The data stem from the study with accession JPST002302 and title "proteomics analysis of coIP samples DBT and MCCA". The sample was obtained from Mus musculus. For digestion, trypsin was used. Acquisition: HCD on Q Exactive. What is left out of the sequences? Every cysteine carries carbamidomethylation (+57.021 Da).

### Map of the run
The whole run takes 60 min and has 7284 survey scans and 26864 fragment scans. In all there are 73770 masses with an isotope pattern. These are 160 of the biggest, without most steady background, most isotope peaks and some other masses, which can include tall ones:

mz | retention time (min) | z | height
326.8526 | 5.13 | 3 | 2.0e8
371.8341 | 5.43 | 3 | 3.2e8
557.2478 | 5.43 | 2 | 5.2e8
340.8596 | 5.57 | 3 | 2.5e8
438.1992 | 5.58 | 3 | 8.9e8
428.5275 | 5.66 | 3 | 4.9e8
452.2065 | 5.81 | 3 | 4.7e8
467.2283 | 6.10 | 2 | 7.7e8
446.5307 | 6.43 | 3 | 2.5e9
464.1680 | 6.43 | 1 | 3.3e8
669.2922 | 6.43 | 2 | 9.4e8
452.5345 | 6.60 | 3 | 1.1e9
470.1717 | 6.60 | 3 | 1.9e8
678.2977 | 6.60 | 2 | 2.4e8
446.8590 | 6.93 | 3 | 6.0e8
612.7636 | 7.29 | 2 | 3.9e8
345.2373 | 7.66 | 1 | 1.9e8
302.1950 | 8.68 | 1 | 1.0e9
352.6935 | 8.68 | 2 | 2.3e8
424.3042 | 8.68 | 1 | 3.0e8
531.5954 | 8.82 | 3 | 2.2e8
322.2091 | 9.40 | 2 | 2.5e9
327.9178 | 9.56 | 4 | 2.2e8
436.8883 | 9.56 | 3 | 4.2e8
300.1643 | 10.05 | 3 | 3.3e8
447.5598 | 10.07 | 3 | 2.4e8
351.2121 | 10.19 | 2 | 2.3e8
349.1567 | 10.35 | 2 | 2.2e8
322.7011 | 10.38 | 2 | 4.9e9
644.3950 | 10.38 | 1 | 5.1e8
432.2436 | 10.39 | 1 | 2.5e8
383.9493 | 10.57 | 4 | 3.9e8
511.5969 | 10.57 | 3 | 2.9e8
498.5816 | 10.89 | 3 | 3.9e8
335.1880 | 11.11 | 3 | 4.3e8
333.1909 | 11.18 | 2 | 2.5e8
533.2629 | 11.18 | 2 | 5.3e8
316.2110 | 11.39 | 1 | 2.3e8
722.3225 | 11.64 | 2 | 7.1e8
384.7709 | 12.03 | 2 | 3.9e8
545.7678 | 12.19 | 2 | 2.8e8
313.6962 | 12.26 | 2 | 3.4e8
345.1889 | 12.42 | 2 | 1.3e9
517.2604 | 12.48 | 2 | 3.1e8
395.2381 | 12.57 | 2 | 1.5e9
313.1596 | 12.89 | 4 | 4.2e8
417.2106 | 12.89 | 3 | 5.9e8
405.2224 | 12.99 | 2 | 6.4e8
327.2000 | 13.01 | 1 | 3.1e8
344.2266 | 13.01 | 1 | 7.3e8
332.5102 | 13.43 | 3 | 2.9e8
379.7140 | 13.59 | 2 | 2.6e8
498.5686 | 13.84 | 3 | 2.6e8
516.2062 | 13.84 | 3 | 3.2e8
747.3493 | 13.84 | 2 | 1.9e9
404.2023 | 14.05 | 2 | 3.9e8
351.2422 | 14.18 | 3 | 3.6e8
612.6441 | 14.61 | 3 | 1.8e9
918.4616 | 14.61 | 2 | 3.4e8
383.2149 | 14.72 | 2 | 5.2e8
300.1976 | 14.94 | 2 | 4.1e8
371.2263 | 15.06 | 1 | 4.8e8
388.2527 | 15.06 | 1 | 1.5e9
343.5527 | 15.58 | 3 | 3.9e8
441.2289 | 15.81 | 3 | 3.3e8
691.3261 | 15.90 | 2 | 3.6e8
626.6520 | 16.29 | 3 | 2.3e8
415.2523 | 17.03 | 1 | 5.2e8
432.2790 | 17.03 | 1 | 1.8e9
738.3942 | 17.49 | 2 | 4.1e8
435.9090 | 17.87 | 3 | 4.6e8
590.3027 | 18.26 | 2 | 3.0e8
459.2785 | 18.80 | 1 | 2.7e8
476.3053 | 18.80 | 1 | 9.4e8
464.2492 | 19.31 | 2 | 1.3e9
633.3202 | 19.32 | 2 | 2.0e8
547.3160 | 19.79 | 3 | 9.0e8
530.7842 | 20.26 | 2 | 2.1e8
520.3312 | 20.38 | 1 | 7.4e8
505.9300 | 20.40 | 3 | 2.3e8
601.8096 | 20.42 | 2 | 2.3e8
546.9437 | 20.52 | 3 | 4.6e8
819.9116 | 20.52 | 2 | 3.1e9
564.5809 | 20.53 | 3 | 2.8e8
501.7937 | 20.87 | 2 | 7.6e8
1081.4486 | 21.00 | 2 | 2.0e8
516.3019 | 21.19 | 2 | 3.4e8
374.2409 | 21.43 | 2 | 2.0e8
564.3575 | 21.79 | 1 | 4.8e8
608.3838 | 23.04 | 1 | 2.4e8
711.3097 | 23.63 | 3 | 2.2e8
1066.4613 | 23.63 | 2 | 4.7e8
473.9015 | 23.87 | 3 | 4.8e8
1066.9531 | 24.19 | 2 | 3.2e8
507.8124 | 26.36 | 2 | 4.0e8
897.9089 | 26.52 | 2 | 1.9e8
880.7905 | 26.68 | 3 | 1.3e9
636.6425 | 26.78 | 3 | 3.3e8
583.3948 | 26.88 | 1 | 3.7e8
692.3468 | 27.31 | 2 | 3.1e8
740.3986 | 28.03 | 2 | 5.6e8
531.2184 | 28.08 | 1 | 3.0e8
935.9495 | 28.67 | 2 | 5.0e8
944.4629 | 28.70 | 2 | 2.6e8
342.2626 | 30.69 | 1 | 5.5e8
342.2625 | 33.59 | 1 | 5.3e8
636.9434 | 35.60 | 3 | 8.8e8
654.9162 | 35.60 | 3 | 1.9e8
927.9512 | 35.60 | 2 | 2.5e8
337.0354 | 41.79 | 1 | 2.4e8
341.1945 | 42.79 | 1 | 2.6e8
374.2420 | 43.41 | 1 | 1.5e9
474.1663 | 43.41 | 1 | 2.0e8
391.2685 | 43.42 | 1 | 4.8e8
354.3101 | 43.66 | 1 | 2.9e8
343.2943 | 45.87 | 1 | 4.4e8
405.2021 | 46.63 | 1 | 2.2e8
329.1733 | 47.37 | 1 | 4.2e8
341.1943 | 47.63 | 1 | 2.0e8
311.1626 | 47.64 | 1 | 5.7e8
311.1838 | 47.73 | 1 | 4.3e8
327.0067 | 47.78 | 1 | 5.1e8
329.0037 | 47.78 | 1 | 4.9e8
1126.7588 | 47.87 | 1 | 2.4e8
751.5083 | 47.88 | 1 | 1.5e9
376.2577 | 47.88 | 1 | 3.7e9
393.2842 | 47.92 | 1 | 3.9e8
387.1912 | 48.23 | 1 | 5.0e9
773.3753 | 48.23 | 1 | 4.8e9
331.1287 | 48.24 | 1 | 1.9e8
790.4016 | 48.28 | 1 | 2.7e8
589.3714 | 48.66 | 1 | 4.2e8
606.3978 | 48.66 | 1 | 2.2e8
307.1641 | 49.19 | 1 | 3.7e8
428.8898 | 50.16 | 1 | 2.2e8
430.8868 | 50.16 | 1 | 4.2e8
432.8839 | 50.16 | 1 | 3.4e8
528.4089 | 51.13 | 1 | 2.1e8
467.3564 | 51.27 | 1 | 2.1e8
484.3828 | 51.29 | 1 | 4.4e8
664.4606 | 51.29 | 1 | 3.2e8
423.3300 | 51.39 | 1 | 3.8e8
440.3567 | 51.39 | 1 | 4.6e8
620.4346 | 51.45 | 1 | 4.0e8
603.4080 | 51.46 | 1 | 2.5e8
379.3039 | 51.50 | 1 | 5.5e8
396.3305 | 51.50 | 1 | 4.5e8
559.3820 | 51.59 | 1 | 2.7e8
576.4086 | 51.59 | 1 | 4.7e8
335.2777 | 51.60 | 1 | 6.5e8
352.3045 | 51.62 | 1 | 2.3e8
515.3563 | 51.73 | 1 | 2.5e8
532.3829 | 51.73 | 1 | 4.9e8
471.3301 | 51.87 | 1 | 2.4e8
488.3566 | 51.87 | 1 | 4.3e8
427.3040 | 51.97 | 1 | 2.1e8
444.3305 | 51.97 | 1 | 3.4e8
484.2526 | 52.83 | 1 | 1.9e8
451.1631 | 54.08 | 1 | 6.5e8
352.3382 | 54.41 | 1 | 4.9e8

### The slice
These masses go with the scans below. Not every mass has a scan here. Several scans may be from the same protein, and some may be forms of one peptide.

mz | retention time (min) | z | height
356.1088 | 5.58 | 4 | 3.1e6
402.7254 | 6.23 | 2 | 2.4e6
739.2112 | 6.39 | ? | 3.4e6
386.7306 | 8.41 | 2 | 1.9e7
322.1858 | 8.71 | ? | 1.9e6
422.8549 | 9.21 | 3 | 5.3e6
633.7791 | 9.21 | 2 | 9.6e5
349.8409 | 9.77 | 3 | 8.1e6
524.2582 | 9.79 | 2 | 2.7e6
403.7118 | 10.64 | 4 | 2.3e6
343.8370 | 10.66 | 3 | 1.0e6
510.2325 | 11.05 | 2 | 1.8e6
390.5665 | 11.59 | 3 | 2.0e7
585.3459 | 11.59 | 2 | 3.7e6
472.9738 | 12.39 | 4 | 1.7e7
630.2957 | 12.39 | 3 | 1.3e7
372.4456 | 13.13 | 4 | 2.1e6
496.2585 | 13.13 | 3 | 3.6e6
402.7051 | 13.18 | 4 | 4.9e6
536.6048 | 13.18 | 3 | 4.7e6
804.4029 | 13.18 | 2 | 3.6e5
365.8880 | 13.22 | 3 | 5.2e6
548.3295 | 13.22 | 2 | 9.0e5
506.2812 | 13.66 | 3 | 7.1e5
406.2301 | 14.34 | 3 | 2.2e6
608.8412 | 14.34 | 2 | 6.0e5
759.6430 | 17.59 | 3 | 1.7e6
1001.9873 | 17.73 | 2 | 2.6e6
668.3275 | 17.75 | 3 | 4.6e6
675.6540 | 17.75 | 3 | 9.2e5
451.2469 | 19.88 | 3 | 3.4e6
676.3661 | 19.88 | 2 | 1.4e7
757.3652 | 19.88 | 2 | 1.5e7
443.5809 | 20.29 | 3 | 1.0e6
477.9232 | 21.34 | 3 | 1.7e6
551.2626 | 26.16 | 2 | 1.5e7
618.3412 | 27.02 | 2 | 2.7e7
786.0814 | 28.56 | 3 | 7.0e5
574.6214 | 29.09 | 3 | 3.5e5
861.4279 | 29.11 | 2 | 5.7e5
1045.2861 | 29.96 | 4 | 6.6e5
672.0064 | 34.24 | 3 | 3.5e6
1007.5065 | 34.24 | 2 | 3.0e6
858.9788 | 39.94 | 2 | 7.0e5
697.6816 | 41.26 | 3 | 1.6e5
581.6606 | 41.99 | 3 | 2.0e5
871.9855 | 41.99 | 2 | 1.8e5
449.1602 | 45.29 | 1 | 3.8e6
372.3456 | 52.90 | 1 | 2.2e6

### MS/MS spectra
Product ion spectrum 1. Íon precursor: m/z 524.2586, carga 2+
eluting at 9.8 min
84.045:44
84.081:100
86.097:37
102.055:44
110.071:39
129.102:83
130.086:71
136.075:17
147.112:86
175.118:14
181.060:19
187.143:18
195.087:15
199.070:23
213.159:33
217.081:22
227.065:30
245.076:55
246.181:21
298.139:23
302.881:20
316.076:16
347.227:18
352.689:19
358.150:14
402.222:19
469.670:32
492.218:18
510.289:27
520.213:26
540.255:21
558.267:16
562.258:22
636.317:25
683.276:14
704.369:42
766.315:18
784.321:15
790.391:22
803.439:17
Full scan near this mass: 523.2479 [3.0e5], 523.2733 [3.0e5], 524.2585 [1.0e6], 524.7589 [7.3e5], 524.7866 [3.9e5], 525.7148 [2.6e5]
ID: EDVGHYTVK
Conf.: near certain, 99%
From: Titin (Ttn, A2ASS6)
Fragment assignments:
147.11: y1
246.18: y2
347.23: y3
510.29: y4
704.37: y6
352.69: y6(2+)
803.44: y7
402.22: y7(2+)
245.08: b2
129.10: y1-H2O
130.09: y1-NH3
227.07: b2-H2O
520.21: b5-H2O
683.28: b6-H2O
784.32: b7-H2O
102.06: a1
217.08: a2
195.09: internal-GH
358.15: internal-GHY
84.05: imm(E-H2O)
84.08: imm(K-NH3)
110.07: imm(H)
136.08: imm(Y)

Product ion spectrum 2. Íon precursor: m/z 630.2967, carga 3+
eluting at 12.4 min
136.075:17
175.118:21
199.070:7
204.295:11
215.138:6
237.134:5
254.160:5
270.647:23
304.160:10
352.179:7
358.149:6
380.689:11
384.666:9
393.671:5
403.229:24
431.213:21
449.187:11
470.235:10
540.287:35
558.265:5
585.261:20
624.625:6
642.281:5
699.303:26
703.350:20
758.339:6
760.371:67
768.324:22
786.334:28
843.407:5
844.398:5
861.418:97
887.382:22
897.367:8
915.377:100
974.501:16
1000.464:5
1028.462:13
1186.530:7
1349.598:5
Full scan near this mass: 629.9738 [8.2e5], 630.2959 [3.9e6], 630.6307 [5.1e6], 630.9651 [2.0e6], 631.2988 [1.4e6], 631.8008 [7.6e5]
ID: RPTDDGGSEITGYHVER
Conf.: near certain, 99%
From: Titin (Ttn, A2ASS6)
Fragment assignments:
175.12: y1
304.16: y2
403.23: y3
540.29: y4
270.65: y4(2+)
703.35: y5
352.18: y5(2+)
760.37: y6
380.69: y6(2+)
861.42: y7
431.21: y7(2+)
974.50: y8
254.16: b2
470.24: b4
585.26: b5
642.28: b6
699.30: b7
786.33: b8
393.67: b8(2+)
915.38: b9
1028.46: b10
1186.53: b12
1349.60: b13
843.41: y7-H2O
844.40: y7-NH3
237.13: b2-NH3
768.32: b8-H2O
384.67: b8-H2O(2+)
897.37: b9-H2O
449.19: b9-H2O(2+)
758.34: a8
887.38: a9
1000.46: a10
624.63: p-NH3(3+)
215.14: internal-IT
358.15: internal-GYH
136.08: imm(Y)

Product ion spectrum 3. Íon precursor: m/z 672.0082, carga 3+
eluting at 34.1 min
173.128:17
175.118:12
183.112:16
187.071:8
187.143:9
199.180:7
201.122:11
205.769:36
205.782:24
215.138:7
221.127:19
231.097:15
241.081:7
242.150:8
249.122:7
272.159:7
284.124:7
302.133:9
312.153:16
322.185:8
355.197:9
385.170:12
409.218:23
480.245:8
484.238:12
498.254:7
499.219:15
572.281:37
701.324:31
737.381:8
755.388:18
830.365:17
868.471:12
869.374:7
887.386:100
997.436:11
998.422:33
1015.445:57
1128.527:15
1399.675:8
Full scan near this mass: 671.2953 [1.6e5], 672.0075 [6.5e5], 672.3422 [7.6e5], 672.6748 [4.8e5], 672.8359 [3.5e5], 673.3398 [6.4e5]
ID: VTEATITGLIQGEEYSFR
Conf.: near certain, 99%
From: Titin (Ttn, A2ASS6)
Fragment assignments:
175.12: y1
322.19: y2
409.22: y3
572.28: y4
701.32: y5
830.37: y6
887.39: y7
1015.45: y8
1128.53: y9
1399.68: y12
201.12: b2
869.37: y7-H2O
997.44: y8-H2O
998.42: y8-NH3
499.22: y8-H2O(2+)
183.11: b2-H2O
312.15: b3-H2O
484.24: b5-H2O
755.39: b8-H2O
868.47: b9-H2O
173.13: a2
187.07: internal-GE
187.14: internal-TI-CO
215.14: internal-TI
231.10: internal-TE
242.15: internal-IQ
272.16: internal-ITG
284.12: internal-TEA-H2O
302.13: internal-TEA

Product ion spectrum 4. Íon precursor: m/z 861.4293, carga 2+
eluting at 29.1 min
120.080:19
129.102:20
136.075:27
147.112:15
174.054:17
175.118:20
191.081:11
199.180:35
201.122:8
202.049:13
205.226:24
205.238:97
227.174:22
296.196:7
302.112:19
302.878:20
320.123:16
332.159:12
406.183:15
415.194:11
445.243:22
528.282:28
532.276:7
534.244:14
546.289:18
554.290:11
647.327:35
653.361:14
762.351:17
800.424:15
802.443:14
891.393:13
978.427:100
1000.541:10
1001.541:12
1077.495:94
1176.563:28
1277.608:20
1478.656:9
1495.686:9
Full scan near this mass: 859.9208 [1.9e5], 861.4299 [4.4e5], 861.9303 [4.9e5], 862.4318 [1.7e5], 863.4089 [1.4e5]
ID: LLW[+31.9898]TVVSEDIQACR
Conf.: very likely, 90%
From: Titin (Ttn, A2ASS6)
Fragment assignments:
175.12: y1
406.18: y3
534.24: y4
647.33: y5
762.35: y6
891.39: y7
978.43: y8
1077.50: y9
1176.56: y10
1277.61: y11
1495.69: y12
227.17: b2
445.24: b3
546.29: b4
1478.66: y12-NH3
528.28: b4-H2O
199.18: a2
201.12: internal-TV
302.11: internal-W[+31.9898]T-H2O
320.12: internal-W[+31.9898]T
332.16: internal-LW[+31.9898]
532.28: internal-LW[+31.9898]TV

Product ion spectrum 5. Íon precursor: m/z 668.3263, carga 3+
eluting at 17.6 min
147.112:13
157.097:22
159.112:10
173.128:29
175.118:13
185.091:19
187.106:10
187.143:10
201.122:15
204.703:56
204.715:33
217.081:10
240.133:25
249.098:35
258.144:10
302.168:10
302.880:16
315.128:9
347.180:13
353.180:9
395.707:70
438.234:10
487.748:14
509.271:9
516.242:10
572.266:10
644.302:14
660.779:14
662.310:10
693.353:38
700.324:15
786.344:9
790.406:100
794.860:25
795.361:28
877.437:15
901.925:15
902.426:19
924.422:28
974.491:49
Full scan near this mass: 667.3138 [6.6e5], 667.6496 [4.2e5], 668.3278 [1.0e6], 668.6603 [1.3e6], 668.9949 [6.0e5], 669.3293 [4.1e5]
ID: VSAENAAGLSEPSPPSAYQK
Conf.: near certain, 99%
From: Titin (Ttn, A2ASS6)
Fragment assignments:
147.11: y1
438.23: y3
509.27: y4
693.35: y6
347.18: y6(2+)
790.41: y7
395.71: y7(2+)
877.44: y8
974.49: y9
487.75: y9(2+)
187.11: b2
258.14: b3
572.27: b6
700.32: b8
240.13: b3-H2O
159.11: a2
157.10: internal-PS-CO
173.13: internal-LS-CO
185.09: internal-PS
201.12: internal-LS
217.08: internal-SE
315.13: internal-AEN
353.18: internal-PPSA
516.24: internal-PPSAY
644.30: internal-PPSAYQ

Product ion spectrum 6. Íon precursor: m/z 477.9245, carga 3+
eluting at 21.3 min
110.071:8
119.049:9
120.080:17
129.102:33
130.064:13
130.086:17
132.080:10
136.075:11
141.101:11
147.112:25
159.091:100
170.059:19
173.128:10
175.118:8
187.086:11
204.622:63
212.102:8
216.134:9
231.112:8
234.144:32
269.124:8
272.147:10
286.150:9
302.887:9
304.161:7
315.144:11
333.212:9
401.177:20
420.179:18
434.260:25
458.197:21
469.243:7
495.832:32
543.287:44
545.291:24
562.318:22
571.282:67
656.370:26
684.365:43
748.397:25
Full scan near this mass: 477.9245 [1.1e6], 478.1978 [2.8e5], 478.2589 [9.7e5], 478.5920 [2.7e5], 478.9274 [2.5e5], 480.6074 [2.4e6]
ID: ERN[+0.9840]GILWQTVSK
Conf.: near certain, 98%
From: Titin (Ttn, A2ASS6)
Fragment assignments:
147.11: y1
234.14: y2
333.21: y3
434.26: y4
562.32: y5
748.40: y6
286.15: b2
401.18: b3
458.20: b4
571.28: b5
684.37: b6
129.10: y1-H2O
130.09: y1-NH3
216.13: y2-H2O
545.29: y5-NH3
269.12: b2-NH3
543.29: a5
656.37: a6
315.14: internal-WQ
159.09: imm(W)

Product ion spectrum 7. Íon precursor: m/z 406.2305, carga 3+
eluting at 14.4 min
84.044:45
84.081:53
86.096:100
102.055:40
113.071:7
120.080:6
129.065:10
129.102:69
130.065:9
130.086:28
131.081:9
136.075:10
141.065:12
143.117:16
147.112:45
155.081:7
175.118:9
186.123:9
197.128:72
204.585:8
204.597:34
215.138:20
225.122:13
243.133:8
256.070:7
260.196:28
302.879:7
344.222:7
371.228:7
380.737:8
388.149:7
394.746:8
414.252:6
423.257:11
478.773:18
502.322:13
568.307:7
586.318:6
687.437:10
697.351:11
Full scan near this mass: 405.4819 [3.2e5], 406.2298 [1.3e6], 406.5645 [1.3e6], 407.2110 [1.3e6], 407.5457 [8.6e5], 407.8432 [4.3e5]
ID: ELEGTGKLEIK
Conf.: near certain, 99%
From: Titin (Ttn, A2ASS6)
Fragment assignments:
147.11: y1
260.20: y2
502.32: y4
687.44: y6
344.22: y6(2+)
394.75: y7(2+)
423.26: y8(2+)
243.13: b2
129.10: y1-H2O
130.09: y1-NH3
371.23: y3-H2O
414.25: y8-H2O(2+)
478.77: y9-H2O(2+)
225.12: b2-H2O
697.35: b7-H2O
102.06: a1
215.14: a2
186.12: internal-GK
84.04: imm(E-H2O)
84.08: imm(K-NH3)
86.10: imm(L/I)

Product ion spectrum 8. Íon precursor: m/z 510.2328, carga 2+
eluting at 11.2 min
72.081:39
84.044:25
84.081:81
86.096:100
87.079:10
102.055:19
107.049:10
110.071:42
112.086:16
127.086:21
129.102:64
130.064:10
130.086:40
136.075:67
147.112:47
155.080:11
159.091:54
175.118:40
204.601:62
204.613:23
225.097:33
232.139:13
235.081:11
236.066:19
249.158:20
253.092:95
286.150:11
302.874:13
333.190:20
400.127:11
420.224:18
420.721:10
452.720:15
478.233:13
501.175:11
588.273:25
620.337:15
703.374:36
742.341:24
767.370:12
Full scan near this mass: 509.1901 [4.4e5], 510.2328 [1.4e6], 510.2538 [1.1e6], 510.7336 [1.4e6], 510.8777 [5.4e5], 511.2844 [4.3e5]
ID: DHM[+15.9949]TVSWK
Conf.: near certain, 99%
From: Titin (Ttn, A2ASS6)
Fragment assignments:
147.11: y1
333.19: y2
420.22: y3
620.34: y5
767.37: y6
452.72: y7(2+)
253.09: b2
400.13: b3
501.18: b4
129.10: y1-H2O
130.09: y1-NH3
703.37: y6-CH4SO
420.72: y7-CH4SO(2+)
235.08: b2-H2O
225.10: a2
478.23: p-CH4SO(2+)
72.08: imm(V)
84.08: imm(K-NH3)
110.07: imm(H)
159.09: imm(W)

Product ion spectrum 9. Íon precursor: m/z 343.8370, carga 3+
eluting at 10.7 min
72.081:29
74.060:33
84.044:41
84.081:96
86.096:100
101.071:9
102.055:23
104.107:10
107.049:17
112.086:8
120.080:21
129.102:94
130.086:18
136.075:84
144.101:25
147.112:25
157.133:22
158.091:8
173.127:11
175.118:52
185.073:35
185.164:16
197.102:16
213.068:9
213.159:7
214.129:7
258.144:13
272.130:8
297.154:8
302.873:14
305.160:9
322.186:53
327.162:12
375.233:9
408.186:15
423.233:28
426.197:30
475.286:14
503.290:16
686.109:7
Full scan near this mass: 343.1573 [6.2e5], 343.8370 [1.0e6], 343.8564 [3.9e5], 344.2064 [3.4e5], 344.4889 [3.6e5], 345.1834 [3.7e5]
ID: EGKEYTFR
Conf.: very likely, 90%
From: Titin (Ttn, A2ASS6)
Fragment assignments:
175.12: y1
322.19: y2
423.23: y3
158.09: y1-NH3
305.16: y2-NH3
297.15: b3-H2O
426.20: b4-H2O
102.06: a1
74.06: imm(T)
84.04: imm(E-H2O)
84.08: imm(K-NH3)
112.09: imm(R-NH3)
120.08: imm(F)
136.08: imm(Y)

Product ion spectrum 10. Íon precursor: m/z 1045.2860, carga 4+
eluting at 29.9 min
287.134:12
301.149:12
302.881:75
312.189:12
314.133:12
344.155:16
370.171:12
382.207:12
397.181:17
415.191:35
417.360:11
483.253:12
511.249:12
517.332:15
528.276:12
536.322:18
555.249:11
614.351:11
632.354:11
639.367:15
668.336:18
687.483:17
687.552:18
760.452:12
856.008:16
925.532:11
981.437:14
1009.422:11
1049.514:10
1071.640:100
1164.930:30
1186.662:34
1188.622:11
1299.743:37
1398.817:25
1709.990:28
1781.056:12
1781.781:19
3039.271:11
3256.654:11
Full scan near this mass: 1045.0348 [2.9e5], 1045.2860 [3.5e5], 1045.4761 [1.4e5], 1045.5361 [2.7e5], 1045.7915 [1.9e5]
ID: NTAGAISAPSESTGTIICKDEYEAPTIVLDPTIKDGLTVK selected as M+2
Conf.: very likely, 90%
From: Titin (Ttn, A2ASS6)
Fragment assignments:
517.33: y5
632.35: y6
760.45: y7
1071.64: y10
536.32: y10(2+)
1186.66: y11
1299.74: y12
1398.82: y13
1709.99: y16
287.13: b3
344.16: b4
415.19: b5
528.28: b6
614.35: y6-H2O
397.18: b5-H2O
511.25: b6-NH3
668.34: b8-H2O
301.15: internal-KDG
312.19: internal-PTI
314.13: internal-PSE
639.37: internal-PTIVLD

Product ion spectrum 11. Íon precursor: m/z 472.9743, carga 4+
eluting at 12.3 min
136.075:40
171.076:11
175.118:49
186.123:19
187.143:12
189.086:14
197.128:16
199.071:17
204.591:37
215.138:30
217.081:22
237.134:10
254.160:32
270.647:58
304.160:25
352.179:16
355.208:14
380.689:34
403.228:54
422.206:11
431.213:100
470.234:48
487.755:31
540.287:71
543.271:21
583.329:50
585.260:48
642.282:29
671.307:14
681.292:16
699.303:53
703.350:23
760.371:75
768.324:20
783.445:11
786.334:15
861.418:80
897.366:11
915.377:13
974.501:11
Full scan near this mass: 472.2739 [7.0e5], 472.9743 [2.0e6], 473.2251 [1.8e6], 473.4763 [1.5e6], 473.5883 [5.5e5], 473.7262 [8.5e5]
The same neutral mass as scan 2, at another charge and at about the same time. The peaks in common include that scan's y4(2+), y5, y5(2+), y6, y6(2+), y7, y7(2+) and y8.
ID: RPTDDGGSEITGYHVER
Conf.: near certain, 99%
From: Titin (Ttn, A2ASS6)
Fragment assignments:
175.12: y1
304.16: y2
403.23: y3
540.29: y4
270.65: y4(2+)
703.35: y5
352.18: y5(2+)
760.37: y6
380.69: y6(2+)
861.42: y7
431.21: y7(2+)
974.50: y8
487.76: y8(2+)
254.16: b2
355.21: b3
470.23: b4
585.26: b5
642.28: b6
699.30: b7
786.33: b8
915.38: b9
422.21: y7-H2O(2+)
543.27: y9-H2O(2+)
237.13: b2-NH3
681.29: b7-H2O
768.32: b8-H2O
897.37: b9-H2O
671.31: a7
187.14: internal-IT-CO
189.09: internal-TD-CO
197.13: internal-IT-H2O
199.07: internal-TD-H2O
215.14: internal-IT
217.08: internal-TD
136.08: imm(Y)

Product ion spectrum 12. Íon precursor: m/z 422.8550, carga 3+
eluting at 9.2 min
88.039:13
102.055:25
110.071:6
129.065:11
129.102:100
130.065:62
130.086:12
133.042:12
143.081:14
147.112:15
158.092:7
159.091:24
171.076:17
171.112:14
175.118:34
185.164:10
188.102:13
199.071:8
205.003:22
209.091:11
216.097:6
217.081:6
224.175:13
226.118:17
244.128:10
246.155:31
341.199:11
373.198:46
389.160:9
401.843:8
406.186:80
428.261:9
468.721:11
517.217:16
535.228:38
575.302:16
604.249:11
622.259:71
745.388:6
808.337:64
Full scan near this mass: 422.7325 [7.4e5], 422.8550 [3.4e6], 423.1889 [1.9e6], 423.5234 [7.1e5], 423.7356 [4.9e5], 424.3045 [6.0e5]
ID: NTDKWSECAR
Conf.: near certain, 99%
From: Titin (Ttn, A2ASS6)
Fragment assignments:
175.12: y1
246.16: y2
406.19: y3
535.23: y4
622.26: y5
808.34: y6
468.72: y7(2+)
216.10: b2
158.09: y1-NH3
389.16: y3-NH3
517.22: y4-H2O
604.25: y5-H2O
199.07: b2-NH3
188.10: a2
217.08: internal-TD
244.13: internal-DK
88.04: imm(D)
102.06: imm(E)
133.04: imm(C(cam))
159.09: imm(W)

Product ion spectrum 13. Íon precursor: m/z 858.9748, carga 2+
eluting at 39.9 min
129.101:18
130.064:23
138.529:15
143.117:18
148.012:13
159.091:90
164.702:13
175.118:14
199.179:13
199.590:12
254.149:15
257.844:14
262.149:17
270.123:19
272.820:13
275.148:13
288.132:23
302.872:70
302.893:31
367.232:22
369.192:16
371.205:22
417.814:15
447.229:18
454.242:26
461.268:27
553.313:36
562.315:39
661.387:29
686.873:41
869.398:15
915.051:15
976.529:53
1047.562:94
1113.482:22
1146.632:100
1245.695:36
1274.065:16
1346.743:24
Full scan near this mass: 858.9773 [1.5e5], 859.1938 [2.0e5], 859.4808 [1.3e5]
ID: LAWTVVASEVVTNSLK
Conf.: near certain, 99%
From: Titin (Ttn, A2ASS6)
Fragment assignments:
461.27: y4
562.32: y5
661.39: y6
976.53: y9
1047.56: y10
1146.63: y11
1245.70: y12
1346.74: y13
371.21: b3
129.10: y1-H2O
454.24: b4-H2O
553.31: b5-H2O
270.12: internal-WT-H2O
288.13: internal-WT
159.09: imm(W)

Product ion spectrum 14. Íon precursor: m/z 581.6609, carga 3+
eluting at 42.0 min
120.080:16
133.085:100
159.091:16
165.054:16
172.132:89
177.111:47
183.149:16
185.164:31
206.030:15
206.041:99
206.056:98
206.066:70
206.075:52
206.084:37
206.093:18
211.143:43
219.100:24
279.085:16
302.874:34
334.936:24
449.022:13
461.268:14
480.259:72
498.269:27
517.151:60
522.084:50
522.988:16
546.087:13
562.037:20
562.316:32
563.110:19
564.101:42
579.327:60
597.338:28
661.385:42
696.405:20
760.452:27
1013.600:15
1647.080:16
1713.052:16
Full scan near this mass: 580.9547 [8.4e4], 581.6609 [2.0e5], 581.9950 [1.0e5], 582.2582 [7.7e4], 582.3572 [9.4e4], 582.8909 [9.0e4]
Relative to scan 13, this peptide measures about 26.03 Da heavier. Recurring here: that scan's y4, y5 and y6.
ID: [+26.0157]-LAWTVVASEVVTNSLK
Conf.: very likely, 85%
From: Titin (Ttn, A2ASS6)
Fragment assignments:
461.27: y4
562.32: y5
661.39: y6
760.45: y7
211.14: b2
498.27: b4
597.34: b5
696.41: b6
480.26: b4-H2O
579.33: b5-H2O
183.15: a2
159.09: imm(W)

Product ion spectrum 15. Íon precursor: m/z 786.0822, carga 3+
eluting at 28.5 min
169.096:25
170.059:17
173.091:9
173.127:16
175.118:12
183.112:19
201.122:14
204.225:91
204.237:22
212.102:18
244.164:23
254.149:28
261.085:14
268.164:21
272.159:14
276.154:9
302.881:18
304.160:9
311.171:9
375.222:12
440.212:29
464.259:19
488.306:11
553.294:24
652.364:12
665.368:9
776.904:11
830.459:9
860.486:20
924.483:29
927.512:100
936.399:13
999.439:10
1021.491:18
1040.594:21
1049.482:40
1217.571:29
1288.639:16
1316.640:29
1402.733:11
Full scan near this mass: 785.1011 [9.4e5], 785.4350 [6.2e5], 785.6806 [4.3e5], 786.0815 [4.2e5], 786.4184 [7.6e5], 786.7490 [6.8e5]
ID: ISAINDAGVGEPAVIPNVEIVEK + a sodium ion in place of a proton (+21.982 Da) (site open)
Conf.: toss-up, 40%
From: Titin (Ttn, A2ASS6), if the peptide is right
Fragment assignments:
276.15: y2
375.22: y3
488.31: y4
830.46: y7
927.51: y8
464.26: y8(2+)
1040.59: y9
201.12: b2
272.16: b3
1049.48: b11
1217.57: b13
1316.64: b14
183.11: b2-H2O
254.15: b3-H2O
173.13: a2
244.16: a3
1021.49: a11
1288.64: a14
169.10: internal-PA
212.10: internal-PN
268.16: internal-PAV
311.17: internal-PNV
440.21: internal-PNVE
553.29: internal-PNVEI
652.36: internal-PNVEIV

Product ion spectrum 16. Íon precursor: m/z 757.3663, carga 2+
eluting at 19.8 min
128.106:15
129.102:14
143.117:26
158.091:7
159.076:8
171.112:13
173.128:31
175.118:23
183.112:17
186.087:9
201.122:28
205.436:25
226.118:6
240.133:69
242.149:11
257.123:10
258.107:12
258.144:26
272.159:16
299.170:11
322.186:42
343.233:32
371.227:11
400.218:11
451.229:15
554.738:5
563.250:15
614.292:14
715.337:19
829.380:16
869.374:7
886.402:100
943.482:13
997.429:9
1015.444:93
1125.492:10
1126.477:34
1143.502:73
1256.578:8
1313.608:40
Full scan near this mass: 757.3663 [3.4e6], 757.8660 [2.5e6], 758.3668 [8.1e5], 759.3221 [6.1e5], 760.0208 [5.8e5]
ID: VTGLQEGNTYEFR
Conf.: near certain, 99%
From: Titin (Ttn, A2ASS6)
Fragment assignments:
175.12: y1
322.19: y2
451.23: y3
614.29: y4
715.34: y5
829.38: y6
886.40: y7
1015.44: y8
1143.50: y9
1256.58: y10
1313.61: y11
201.12: b2
258.14: b3
371.23: b4
158.09: y1-NH3
869.37: y7-NH3
997.43: y8-H2O
1125.49: y9-H2O
1126.48: y9-NH3
563.25: y9-H2O(2+)
183.11: b2-H2O
240.13: b3-H2O
173.13: a2
343.23: a4
143.12: internal-GL-CO
159.08: internal-TG
171.11: internal-GL
242.15: internal-LQ
258.11: internal-QE
272.16: internal-TGL
299.17: internal-GLQ
400.22: internal-TGLQ

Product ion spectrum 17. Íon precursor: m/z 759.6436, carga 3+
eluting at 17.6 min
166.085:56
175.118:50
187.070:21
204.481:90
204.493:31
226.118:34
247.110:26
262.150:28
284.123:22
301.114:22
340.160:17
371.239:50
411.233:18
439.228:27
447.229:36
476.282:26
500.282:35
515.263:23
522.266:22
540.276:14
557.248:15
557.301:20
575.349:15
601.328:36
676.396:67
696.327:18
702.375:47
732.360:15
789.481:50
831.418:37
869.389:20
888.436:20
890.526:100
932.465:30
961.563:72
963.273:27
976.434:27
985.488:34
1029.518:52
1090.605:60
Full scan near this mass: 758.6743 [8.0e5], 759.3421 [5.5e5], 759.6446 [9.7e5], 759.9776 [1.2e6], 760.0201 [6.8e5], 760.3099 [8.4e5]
ID: VM[+15.9949]AENEYGVGEPTETTEPVR with an iron(III) ion in place of three protons (+52.911 Da); the site is not settled
Conf.: very likely, 90%
From: Titin (Ttn, A2ASS6)
Fragment assignments:
175.12: y1
371.24: y3
500.28: y4
601.33: y5
702.38: y6
831.42: y7
932.47: y8
1029.52: y9
515.26: y9(2+)
247.11: b2
963.27: b8
284.12: internal-GEP

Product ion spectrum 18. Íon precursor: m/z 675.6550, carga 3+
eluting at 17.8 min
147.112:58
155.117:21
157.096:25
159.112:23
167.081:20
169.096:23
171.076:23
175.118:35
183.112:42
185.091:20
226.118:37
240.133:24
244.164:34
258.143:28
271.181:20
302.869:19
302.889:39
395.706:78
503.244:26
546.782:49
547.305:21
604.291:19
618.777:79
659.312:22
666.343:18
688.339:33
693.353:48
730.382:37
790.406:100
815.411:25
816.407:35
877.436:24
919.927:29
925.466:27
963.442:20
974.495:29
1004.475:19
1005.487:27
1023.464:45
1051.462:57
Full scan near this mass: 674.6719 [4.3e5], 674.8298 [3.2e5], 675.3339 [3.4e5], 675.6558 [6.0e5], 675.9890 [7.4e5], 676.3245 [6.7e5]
ID: VSAENAAGLSEPSPPSAYQK with a sodium ion in place of a proton (+21.982 Da) (unlocalised)
Conf.: toss-up, 40%
From: Titin (Ttn, A2ASS6), if the peptide is right
Fragment assignments:
147.11: y1
693.35: y6
790.41: y7
395.71: y7(2+)
877.44: y8
974.50: y9
919.93: y18(2+)
963.44: y19(2+)
258.14: b3
1051.46: b11
169.10: b2-H2O
240.13: b3-H2O
159.11: a2
1023.46: a11

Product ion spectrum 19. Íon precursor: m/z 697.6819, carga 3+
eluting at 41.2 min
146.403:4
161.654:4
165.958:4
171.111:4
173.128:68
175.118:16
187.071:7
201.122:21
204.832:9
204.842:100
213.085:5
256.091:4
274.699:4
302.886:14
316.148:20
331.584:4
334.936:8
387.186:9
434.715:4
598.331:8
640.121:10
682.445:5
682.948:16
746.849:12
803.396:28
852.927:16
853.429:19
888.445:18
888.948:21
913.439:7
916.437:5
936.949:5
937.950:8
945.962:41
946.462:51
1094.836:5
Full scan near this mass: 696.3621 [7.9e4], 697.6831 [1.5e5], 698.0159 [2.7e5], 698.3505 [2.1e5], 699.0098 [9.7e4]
ID: SLDAVITNLTQGEEYLFR, carrying a sodium ion in place of a proton (+21.982 Da) at an undetermined site
Conf.: toss-up, 40%
From: Titin (Ttn, A2ASS6), if the peptide is right
Fragment assignments:
175.12: y1
598.33: y4
746.85: y12(2+)
803.40: y13(2+)
852.93: y14(2+)
888.45: y15(2+)
945.96: y16(2+)
201.12: b2
316.15: b3
387.19: b4
936.95: y16-H2O(2+)
173.13: a2
171.11: internal-AV
187.07: internal-DA
853.43: y14(2+)+i
888.95: y15(2+)+i
946.46: y16(2+)+i

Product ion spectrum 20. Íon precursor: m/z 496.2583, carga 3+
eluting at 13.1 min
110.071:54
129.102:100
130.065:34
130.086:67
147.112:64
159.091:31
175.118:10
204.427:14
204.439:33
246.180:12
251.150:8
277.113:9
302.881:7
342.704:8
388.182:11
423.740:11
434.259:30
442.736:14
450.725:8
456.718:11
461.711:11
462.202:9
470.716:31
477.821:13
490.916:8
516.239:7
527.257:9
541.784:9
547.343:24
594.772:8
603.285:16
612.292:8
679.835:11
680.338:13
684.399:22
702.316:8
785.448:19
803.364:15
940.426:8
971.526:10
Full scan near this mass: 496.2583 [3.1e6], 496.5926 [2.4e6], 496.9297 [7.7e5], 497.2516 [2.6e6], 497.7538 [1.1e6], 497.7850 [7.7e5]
ID: KGSDQWTHISTVK
Conf.: near certain, 99%
From: Titin (Ttn, A2ASS6)
Fragment assignments:
147.11: y1
246.18: y2
434.26: y4
547.34: y5
684.40: y6
342.70: y6(2+)
785.45: y7
971.53: y8
679.84: y12(2+)
388.18: b4
516.24: b5
702.32: b6
803.36: b7
940.43: b8
470.72: b8(2+)
527.26: b9(2+)
129.10: y1-H2O
130.09: y1-NH3
541.78: y9-NH3(2+)
461.71: b8-H2O(2+)
462.20: b8-NH3(2+)
612.29: b11-H2O(2+)
251.15: internal-HI
110.07: imm(H)
159.09: imm(W)
680.34: y12(2+)+i

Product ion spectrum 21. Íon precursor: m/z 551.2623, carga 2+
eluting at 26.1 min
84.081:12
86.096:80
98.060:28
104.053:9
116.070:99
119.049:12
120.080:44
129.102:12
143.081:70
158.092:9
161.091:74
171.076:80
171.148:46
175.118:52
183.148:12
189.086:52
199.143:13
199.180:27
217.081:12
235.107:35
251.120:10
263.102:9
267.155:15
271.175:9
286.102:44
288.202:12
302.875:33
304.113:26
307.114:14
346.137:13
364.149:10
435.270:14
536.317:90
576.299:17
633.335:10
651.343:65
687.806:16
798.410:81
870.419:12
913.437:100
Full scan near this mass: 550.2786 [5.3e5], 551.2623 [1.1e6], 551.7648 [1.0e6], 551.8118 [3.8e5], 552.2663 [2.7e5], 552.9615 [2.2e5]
ID: STDFDTFLR
Conf.: near certain, 99%
From: Titin (Ttn, A2ASS6)
Fragment assignments:
175.12: y1
288.20: y2
435.27: y3
536.32: y4
651.34: y5
798.41: y6
913.44: y7
189.09: b2
304.11: b3
158.09: y1-NH3
271.18: y2-NH3
633.34: y5-H2O
171.08: b2-H2O
286.10: b3-H2O
161.09: a2
217.08: internal-TD
235.11: internal-DF-CO
263.10: internal-DF
346.14: internal-TDF-H2O
364.15: internal-TDF
86.10: imm(L/I)
120.08: imm(F)

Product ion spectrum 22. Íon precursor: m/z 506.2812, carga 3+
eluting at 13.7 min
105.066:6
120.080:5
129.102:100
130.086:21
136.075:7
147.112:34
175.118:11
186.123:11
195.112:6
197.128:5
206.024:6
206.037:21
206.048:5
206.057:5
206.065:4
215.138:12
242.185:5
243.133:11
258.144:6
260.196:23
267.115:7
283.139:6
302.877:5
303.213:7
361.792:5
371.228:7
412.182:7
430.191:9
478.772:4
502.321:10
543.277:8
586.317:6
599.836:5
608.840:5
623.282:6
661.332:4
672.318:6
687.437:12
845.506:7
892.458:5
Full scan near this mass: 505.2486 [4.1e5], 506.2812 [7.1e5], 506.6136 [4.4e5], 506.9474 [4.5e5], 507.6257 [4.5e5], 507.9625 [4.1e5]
Relative to scan 7, the neutral mass is about 300.15 Da heavier. Shared peaks include scan 7's y1, y2, y4 and y6. Moved by the same mass: scan 7's b2 to 543.28 (b5 here).
ID: DGKELEGTGKLEIK
Conf.: very likely, 90%
From: Titin (Ttn, A2ASS6)
Fragment assignments:
147.11: y1
260.20: y2
502.32: y4
687.44: y6
845.51: y8
608.84: y11(2+)
430.19: b4
543.28: b5
672.32: b6
129.10: y1-H2O
130.09: y1-NH3
242.19: y2-H2O
371.23: y3-H2O
478.77: y9-H2O(2+)
599.84: y11-H2O(2+)
283.14: b3-H2O
412.18: b4-H2O

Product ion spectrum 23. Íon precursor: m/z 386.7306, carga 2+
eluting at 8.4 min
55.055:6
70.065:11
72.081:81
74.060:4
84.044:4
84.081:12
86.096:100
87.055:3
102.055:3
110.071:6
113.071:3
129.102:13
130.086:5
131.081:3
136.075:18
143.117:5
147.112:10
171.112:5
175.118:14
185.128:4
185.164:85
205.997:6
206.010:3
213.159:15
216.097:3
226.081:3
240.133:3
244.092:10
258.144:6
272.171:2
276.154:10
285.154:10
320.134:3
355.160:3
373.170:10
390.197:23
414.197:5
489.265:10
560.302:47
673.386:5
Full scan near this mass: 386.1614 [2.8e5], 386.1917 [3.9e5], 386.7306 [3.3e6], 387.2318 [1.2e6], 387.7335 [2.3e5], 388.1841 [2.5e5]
ID: VIAVNEK
Conf.: near certain, 99%
From: Titin (Ttn, A2ASS6)
Fragment assignments:
147.11: y1
276.15: y2
390.20: y3
489.27: y4
560.30: y5
673.39: y6
213.16: b2
129.10: y1-H2O
130.09: y1-NH3
258.14: y2-H2O
373.17: y3-NH3
185.16: a2
143.12: internal-AV-CO
171.11: internal-AV
185.13: internal-IA
216.10: internal-NE-CO
226.08: internal-NE-H2O
244.09: internal-NE
285.15: internal-AVN
414.20: internal-AVNE
72.08: imm(V)
84.04: imm(E-H2O)
84.08: imm(K-NH3)
86.10: imm(L/I)
87.06: imm(N)
102.06: imm(E)

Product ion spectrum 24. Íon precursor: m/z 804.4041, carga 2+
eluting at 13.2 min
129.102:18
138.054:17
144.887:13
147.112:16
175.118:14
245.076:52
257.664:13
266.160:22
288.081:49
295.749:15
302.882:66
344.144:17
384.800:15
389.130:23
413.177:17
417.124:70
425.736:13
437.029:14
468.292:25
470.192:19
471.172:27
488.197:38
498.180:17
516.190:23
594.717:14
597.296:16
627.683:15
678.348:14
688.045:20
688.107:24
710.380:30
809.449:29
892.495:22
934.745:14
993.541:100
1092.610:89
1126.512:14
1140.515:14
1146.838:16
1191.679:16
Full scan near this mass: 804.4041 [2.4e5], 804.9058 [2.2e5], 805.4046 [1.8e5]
ID: GDDEVVTSSHLAIHK
Conf.: near certain, 99%
From: Titin (Ttn, A2ASS6)
Fragment assignments:
147.11: y1
468.29: y4
892.50: y8
993.54: y9
1092.61: y10
1191.68: y11
288.08: b3
417.12: b4
516.19: b5
1140.52: b11
129.10: y1-H2O
266.16: y2-H2O
498.18: b5-H2O
389.13: a4
488.20: a5
245.08: internal-DE
344.14: internal-DEV
413.18: internal-TSSH

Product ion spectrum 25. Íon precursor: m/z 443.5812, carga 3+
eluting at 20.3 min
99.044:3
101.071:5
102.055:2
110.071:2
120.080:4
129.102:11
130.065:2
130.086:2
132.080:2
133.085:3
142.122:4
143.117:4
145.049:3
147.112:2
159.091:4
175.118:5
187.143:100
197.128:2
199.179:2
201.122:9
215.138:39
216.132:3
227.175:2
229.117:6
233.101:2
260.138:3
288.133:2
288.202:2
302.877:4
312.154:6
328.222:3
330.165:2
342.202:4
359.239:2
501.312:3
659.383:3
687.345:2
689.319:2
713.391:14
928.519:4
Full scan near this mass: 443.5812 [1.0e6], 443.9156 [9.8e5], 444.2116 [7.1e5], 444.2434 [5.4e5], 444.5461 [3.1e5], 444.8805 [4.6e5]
ID: ITWSKPN[+0.9840]VNLR
Conf.: very likely, 95%
From: Titin (Ttn, A2ASS6)
Fragment assignments:
175.12: y1
288.20: y2
501.31: y4
928.52: y8
215.14: b2
713.39: b6
197.13: b2-H2O
187.14: a2
216.13: internal-SK
260.14: internal-TW-CO
288.13: internal-TW
312.15: internal-PN[+0.9840]V
159.09: imm(W)

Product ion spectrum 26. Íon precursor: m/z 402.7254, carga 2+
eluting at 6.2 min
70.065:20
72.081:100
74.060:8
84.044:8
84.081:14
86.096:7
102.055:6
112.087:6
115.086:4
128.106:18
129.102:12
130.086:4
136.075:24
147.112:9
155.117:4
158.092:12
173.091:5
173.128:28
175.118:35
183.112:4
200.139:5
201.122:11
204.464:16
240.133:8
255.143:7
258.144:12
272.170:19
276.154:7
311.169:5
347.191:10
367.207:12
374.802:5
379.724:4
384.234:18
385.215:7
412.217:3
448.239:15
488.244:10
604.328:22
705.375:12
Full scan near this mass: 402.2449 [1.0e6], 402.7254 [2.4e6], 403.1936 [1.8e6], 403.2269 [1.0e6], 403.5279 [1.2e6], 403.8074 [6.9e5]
ID: VTGVTAEK
Conf.: near certain, 99%
From: Titin (Ttn, A2ASS6)
Fragment assignments:
147.11: y1
276.15: y2
347.19: y3
448.24: y4
604.33: y6
705.38: y7
201.12: b2
258.14: b3
129.10: y1-H2O
130.09: y1-NH3
183.11: b2-H2O
240.13: b3-H2O
173.13: a2
173.09: internal-TA
72.08: imm(V)
74.06: imm(T)
84.04: imm(E-H2O)
84.08: imm(K-NH3)
102.06: imm(E)

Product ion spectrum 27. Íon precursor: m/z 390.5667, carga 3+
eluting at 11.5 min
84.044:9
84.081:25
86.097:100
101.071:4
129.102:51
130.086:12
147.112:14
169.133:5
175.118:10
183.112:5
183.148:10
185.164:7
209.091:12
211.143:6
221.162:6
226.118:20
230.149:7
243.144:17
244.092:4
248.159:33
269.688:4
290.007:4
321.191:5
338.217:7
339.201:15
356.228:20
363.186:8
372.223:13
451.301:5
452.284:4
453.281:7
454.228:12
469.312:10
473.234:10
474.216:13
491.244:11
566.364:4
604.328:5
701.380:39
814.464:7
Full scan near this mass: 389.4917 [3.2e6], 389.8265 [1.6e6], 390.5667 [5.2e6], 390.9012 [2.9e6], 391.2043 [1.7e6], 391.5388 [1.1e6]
ID: LNKIPIQDTK
Conf.: near certain, 99%
From: Titin (Ttn, A2ASS6)
Fragment assignments:
147.11: y1
248.16: y2
363.19: y3
491.24: y4
604.33: y5
701.38: y6
814.46: y7
356.23: b3
469.31: b4
566.36: b5
129.10: y1-H2O
130.09: y1-NH3
230.15: y2-H2O
473.23: y4-H2O
474.22: y4-NH3
338.22: b3-H2O
339.20: b3-NH3
451.30: b4-H2O
452.28: b4-NH3
183.15: internal-IP-CO
211.14: internal-IP
243.14: internal-NK
244.09: internal-QD
453.28: internal-NKIP
454.23: internal-PIQD
84.04: imm(Q-NH3)
84.08: imm(K-NH3)
86.10: imm(L/I)
101.07: imm(Q)

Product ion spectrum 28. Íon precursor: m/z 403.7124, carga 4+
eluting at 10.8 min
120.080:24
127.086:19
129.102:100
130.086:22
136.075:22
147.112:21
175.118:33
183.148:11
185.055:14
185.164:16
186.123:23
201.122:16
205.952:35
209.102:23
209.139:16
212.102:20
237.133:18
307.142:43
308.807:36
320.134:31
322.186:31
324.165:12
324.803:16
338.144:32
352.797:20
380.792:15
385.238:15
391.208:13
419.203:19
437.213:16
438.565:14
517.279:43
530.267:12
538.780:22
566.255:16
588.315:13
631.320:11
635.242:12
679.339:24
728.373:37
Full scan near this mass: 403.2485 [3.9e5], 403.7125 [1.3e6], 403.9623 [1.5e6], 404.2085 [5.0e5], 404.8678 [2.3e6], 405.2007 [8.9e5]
ID: VEAHVYGKPNPICK
Conf.: near certain, 99%
From: Titin (Ttn, A2ASS6)
Fragment assignments:
147.11: y1
307.14: y2
517.28: y4
631.32: y5
728.37: y6
538.78: y9(2+)
588.32: y10(2+)
437.21: b4
129.10: y1-H2O
130.09: y1-NH3
530.27: y9-NH3(2+)
419.20: b4-H2O
201.12: a2
320.13: internal-EAH-H2O
338.14: internal-EAH
136.08: imm(Y)

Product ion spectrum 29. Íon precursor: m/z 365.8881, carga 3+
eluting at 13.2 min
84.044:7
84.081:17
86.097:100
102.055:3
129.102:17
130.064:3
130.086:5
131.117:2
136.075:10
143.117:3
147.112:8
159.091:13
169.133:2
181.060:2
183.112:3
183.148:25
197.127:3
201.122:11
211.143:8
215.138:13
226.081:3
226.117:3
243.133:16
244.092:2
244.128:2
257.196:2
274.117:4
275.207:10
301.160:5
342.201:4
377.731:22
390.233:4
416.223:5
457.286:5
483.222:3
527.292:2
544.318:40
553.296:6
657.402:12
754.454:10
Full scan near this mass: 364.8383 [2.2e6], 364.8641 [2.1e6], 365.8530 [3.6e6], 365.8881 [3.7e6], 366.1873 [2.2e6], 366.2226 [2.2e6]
ID: IEVPISGRPK
Conf.: near certain, 99%
From: Titin (Ttn, A2ASS6)
Fragment assignments:
147.11: y1
457.29: y4
544.32: y5
657.40: y6
754.45: y7
377.73: y7(2+)
243.13: b2
342.20: b3
129.10: y1-H2O
130.09: y1-NH3
527.29: y5-NH3
215.14: a2
169.13: internal-VP-CO
183.11: internal-IS-H2O
183.15: internal-PI-CO
197.13: internal-VP
201.12: internal-IS
211.14: internal-PI
301.16: internal-SGR
84.04: imm(E-H2O)
84.08: imm(K-NH3)
86.10: imm(L/I)
102.06: imm(E)

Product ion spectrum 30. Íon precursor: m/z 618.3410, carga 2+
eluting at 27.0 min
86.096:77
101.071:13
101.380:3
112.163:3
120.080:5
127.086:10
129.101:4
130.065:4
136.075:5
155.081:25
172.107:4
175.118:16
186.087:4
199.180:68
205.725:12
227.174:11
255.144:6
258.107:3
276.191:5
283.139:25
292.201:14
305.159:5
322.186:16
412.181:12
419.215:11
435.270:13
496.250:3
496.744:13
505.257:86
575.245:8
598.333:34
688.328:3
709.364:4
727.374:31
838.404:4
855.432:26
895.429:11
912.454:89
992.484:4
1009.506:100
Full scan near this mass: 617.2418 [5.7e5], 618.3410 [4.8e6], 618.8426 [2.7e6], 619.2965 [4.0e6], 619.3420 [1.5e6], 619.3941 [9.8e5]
ID: LIPGQEYIFR
Conf.: near certain, 99%
From: Titin (Ttn, A2ASS6)
Fragment assignments:
175.12: y1
322.19: y2
435.27: y3
598.33: y4
727.37: y5
855.43: y6
912.45: y7
1009.51: y8
505.26: y8(2+)
227.17: b2
305.16: y2-NH3
709.36: y5-H2O
838.40: y6-NH3
419.22: y6-H2O(2+)
895.43: y7-NH3
992.48: y8-NH3
496.25: y8-H2O(2+)
496.74: y8-NH3(2+)
199.18: a2
127.09: internal-PG-CO
155.08: internal-PG
186.09: internal-GQ
258.11: internal-QE
283.14: internal-PGQ
412.18: internal-PGQE
575.25: internal-PGQEY
688.33: internal-PGQEYI
86.10: imm(L/I)
101.07: imm(Q)
120.08: imm(F)
136.08: imm(Y)

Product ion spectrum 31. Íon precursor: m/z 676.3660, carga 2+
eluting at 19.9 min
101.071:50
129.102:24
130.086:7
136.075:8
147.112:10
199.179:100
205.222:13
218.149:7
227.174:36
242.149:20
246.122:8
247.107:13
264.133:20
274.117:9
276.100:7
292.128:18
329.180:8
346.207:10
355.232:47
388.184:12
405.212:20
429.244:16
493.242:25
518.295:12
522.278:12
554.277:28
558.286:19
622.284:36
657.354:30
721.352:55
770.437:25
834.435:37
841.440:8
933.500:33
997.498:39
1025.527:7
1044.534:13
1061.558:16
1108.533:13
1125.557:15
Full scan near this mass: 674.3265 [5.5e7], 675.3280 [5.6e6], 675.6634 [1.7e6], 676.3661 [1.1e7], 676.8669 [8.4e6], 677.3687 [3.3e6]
ID: IIQYIVEM[+15.9949]QAK
Conf.: near certain, 99%
From: Titin (Ttn, A2ASS6)
Fragment assignments:
147.11: y1
218.15: y2
346.21: y3
493.24: y4
622.28: y5
721.35: y6
834.44: y7
997.50: y8
1125.56: y9
227.17: b2
355.23: b3
518.30: b4
129.10: y1-H2O
130.09: y1-NH3
329.18: y3-NH3
429.24: y4-CH4SO
558.29: y5-CH4SO
657.35: y6-CH4SO
770.44: y7-CH4SO
933.50: y8-CH4SO
1061.56: y9-CH4SO
1108.53: y9-NH3
554.28: y9-H2O(2+)
199.18: a2
242.15: internal-IQ
264.13: internal-QY-CO
276.10: internal-M[+15.9949]Q
292.13: internal-QY
405.21: internal-IQY
101.07: imm(Q)
136.08: imm(Y)

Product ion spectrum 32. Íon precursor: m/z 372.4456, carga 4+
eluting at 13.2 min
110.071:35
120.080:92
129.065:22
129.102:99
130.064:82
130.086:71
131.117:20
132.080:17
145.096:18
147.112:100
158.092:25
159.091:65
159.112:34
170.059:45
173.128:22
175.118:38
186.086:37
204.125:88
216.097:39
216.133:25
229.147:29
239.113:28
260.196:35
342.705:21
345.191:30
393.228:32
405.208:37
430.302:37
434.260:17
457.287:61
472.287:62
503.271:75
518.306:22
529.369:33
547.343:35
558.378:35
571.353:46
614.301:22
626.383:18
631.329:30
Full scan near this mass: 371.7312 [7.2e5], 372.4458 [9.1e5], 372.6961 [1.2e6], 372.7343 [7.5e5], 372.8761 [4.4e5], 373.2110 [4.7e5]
Same neutral mass as scan 20, in a different charge state and at about the same time. The peaks in common include scan 20's y1, y4, y5 and y6(2+).
ID: KGSDQWTHISTVK
Conf.: very likely, 90%
From: Titin (Ttn, A2ASS6)
Fragment assignments:
147.11: y1
434.26: y4
547.34: y5
342.71: y6(2+)
393.23: y7(2+)
129.10: y1-H2O
130.09: y1-NH3
110.07: imm(H)
159.09: imm(W)

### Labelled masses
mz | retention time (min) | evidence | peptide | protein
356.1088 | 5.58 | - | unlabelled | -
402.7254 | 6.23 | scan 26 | VTGVTAEK | Ttn
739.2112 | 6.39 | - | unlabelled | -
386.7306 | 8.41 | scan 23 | VIAVNEK | Ttn
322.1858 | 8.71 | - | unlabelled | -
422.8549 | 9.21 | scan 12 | NTDKWSECAR | Ttn
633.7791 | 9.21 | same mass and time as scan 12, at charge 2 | NTDKWSECAR | Ttn
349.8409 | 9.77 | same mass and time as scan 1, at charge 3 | EDVGHYTVK | Ttn
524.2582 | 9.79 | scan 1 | EDVGHYTVK | Ttn
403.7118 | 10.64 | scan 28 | VEAHVYGKPNPICK | Ttn
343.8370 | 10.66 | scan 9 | EGKEYTFR | Ttn
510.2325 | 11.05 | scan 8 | DHM[+15.9949]TVSWK | Ttn
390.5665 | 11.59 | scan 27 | LNKIPIQDTK | Ttn
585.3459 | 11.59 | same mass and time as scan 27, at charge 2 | LNKIPIQDTK | Ttn
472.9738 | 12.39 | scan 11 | RPTDDGGSEITGYHVER | Ttn
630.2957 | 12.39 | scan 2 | RPTDDGGSEITGYHVER | Ttn
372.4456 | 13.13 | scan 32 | KGSDQWTHISTVK | Ttn
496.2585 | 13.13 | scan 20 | KGSDQWTHISTVK | Ttn
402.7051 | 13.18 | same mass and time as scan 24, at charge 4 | GDDEVVTSSHLAIHK | Ttn
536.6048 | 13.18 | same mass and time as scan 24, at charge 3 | GDDEVVTSSHLAIHK | Ttn
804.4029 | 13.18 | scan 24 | GDDEVVTSSHLAIHK | Ttn
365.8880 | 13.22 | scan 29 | IEVPISGRPK | Ttn
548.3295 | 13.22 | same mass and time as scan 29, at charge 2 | IEVPISGRPK | Ttn
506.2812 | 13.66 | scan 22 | DGKELEGTGKLEIK | Ttn
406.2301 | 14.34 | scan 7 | ELEGTGKLEIK | Ttn
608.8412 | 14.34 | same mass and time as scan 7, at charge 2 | ELEGTGKLEIK | Ttn
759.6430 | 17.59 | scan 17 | VM[+15.9949]AENEYGVGEPTETTEPVR, carrying an iron(III) ion in place of three protons (+52.911 Da) at an undetermined site | Ttn
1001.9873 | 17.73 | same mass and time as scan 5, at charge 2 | VSAENAAGLSEPSPPSAYQK | Ttn
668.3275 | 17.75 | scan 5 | VSAENAAGLSEPSPPSAYQK | Ttn
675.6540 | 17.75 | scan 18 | VSAENAAGLSEPSPPSAYQK with a sodium ion in place of a proton (+21.982 Da); the site is not settled (only a guess) | Ttn, if the peptide is right
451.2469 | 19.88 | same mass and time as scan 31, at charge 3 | IIQYIVEM[+15.9949]QAK | Ttn
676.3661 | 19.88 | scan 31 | IIQYIVEM[+15.9949]QAK | Ttn
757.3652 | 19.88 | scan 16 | VTGLQEGNTYEFR | Ttn
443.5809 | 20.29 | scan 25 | ITWSKPN[+0.9840]VNLR | Ttn
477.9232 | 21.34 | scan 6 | ERN[+0.9840]GILWQTVSK | Ttn
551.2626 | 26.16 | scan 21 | STDFDTFLR | Ttn
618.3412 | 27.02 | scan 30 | LIPGQEYIFR | Ttn
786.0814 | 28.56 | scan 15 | ISAINDAGVGEPAVIPNVEIVEK with a sodium ion in place of a proton (+21.982 Da); the site is not settled (only a guess) | Ttn, if the peptide is right
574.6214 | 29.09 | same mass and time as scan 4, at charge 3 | LLW[+31.9898]TVVSEDIQACR | Ttn
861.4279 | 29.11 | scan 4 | LLW[+31.9898]TVVSEDIQACR | Ttn
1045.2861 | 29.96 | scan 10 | NTAGAISAPSESTGTIICKDEYEAPTIVLDPTIKDGLTVK selected as M+2 | Ttn
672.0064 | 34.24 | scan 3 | VTEATITGLIQGEEYSFR | Ttn
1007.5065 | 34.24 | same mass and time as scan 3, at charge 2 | VTEATITGLIQGEEYSFR | Ttn
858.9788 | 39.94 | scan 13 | LAWTVVASEVVTNSLK | Ttn
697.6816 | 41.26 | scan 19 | SLDAVITNLTQGEEYLFR, carrying a sodium ion in place of a proton (+21.982 Da) at an undetermined site (only a guess) | Ttn, if the peptide is right
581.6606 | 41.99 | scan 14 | [+26.0157]-LAWTVVASEVVTNSLK | Ttn
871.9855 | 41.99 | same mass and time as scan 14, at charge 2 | [+26.0157]-LAWTVVASEVVTNSLK | Ttn
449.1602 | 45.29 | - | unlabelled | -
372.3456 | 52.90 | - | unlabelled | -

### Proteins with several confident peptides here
- Scans 1, 2, 3, 4, 5, 6, 7, 8, 9, 10, 11, 12, 13, 14, 16, 17, 20, 21, 22, 23, 24, 25, 26, 27, 28, 29, 30, 31 and 32: 26 peptides of Titin (Ttn, A2ASS6). These scans cover residues 20707-20720, 20724-20738, 20845-20854, 21291-21298, 21514-21524, 21533-21541, 21736-21743, 22141-22180, 22306-22319, 22383-22399, 22422-22434, 22730-22749, 22795-22807, 23088-23099, 23287-23300, 23892-23909, 24002-24010, 24600-24619, 24951-24971, 24992-24998, 25038-25047, 25517-25524, 25553-25568 and 26343-26352 of its 35213 residues. Scans 15, 18 and 19 may belong here too.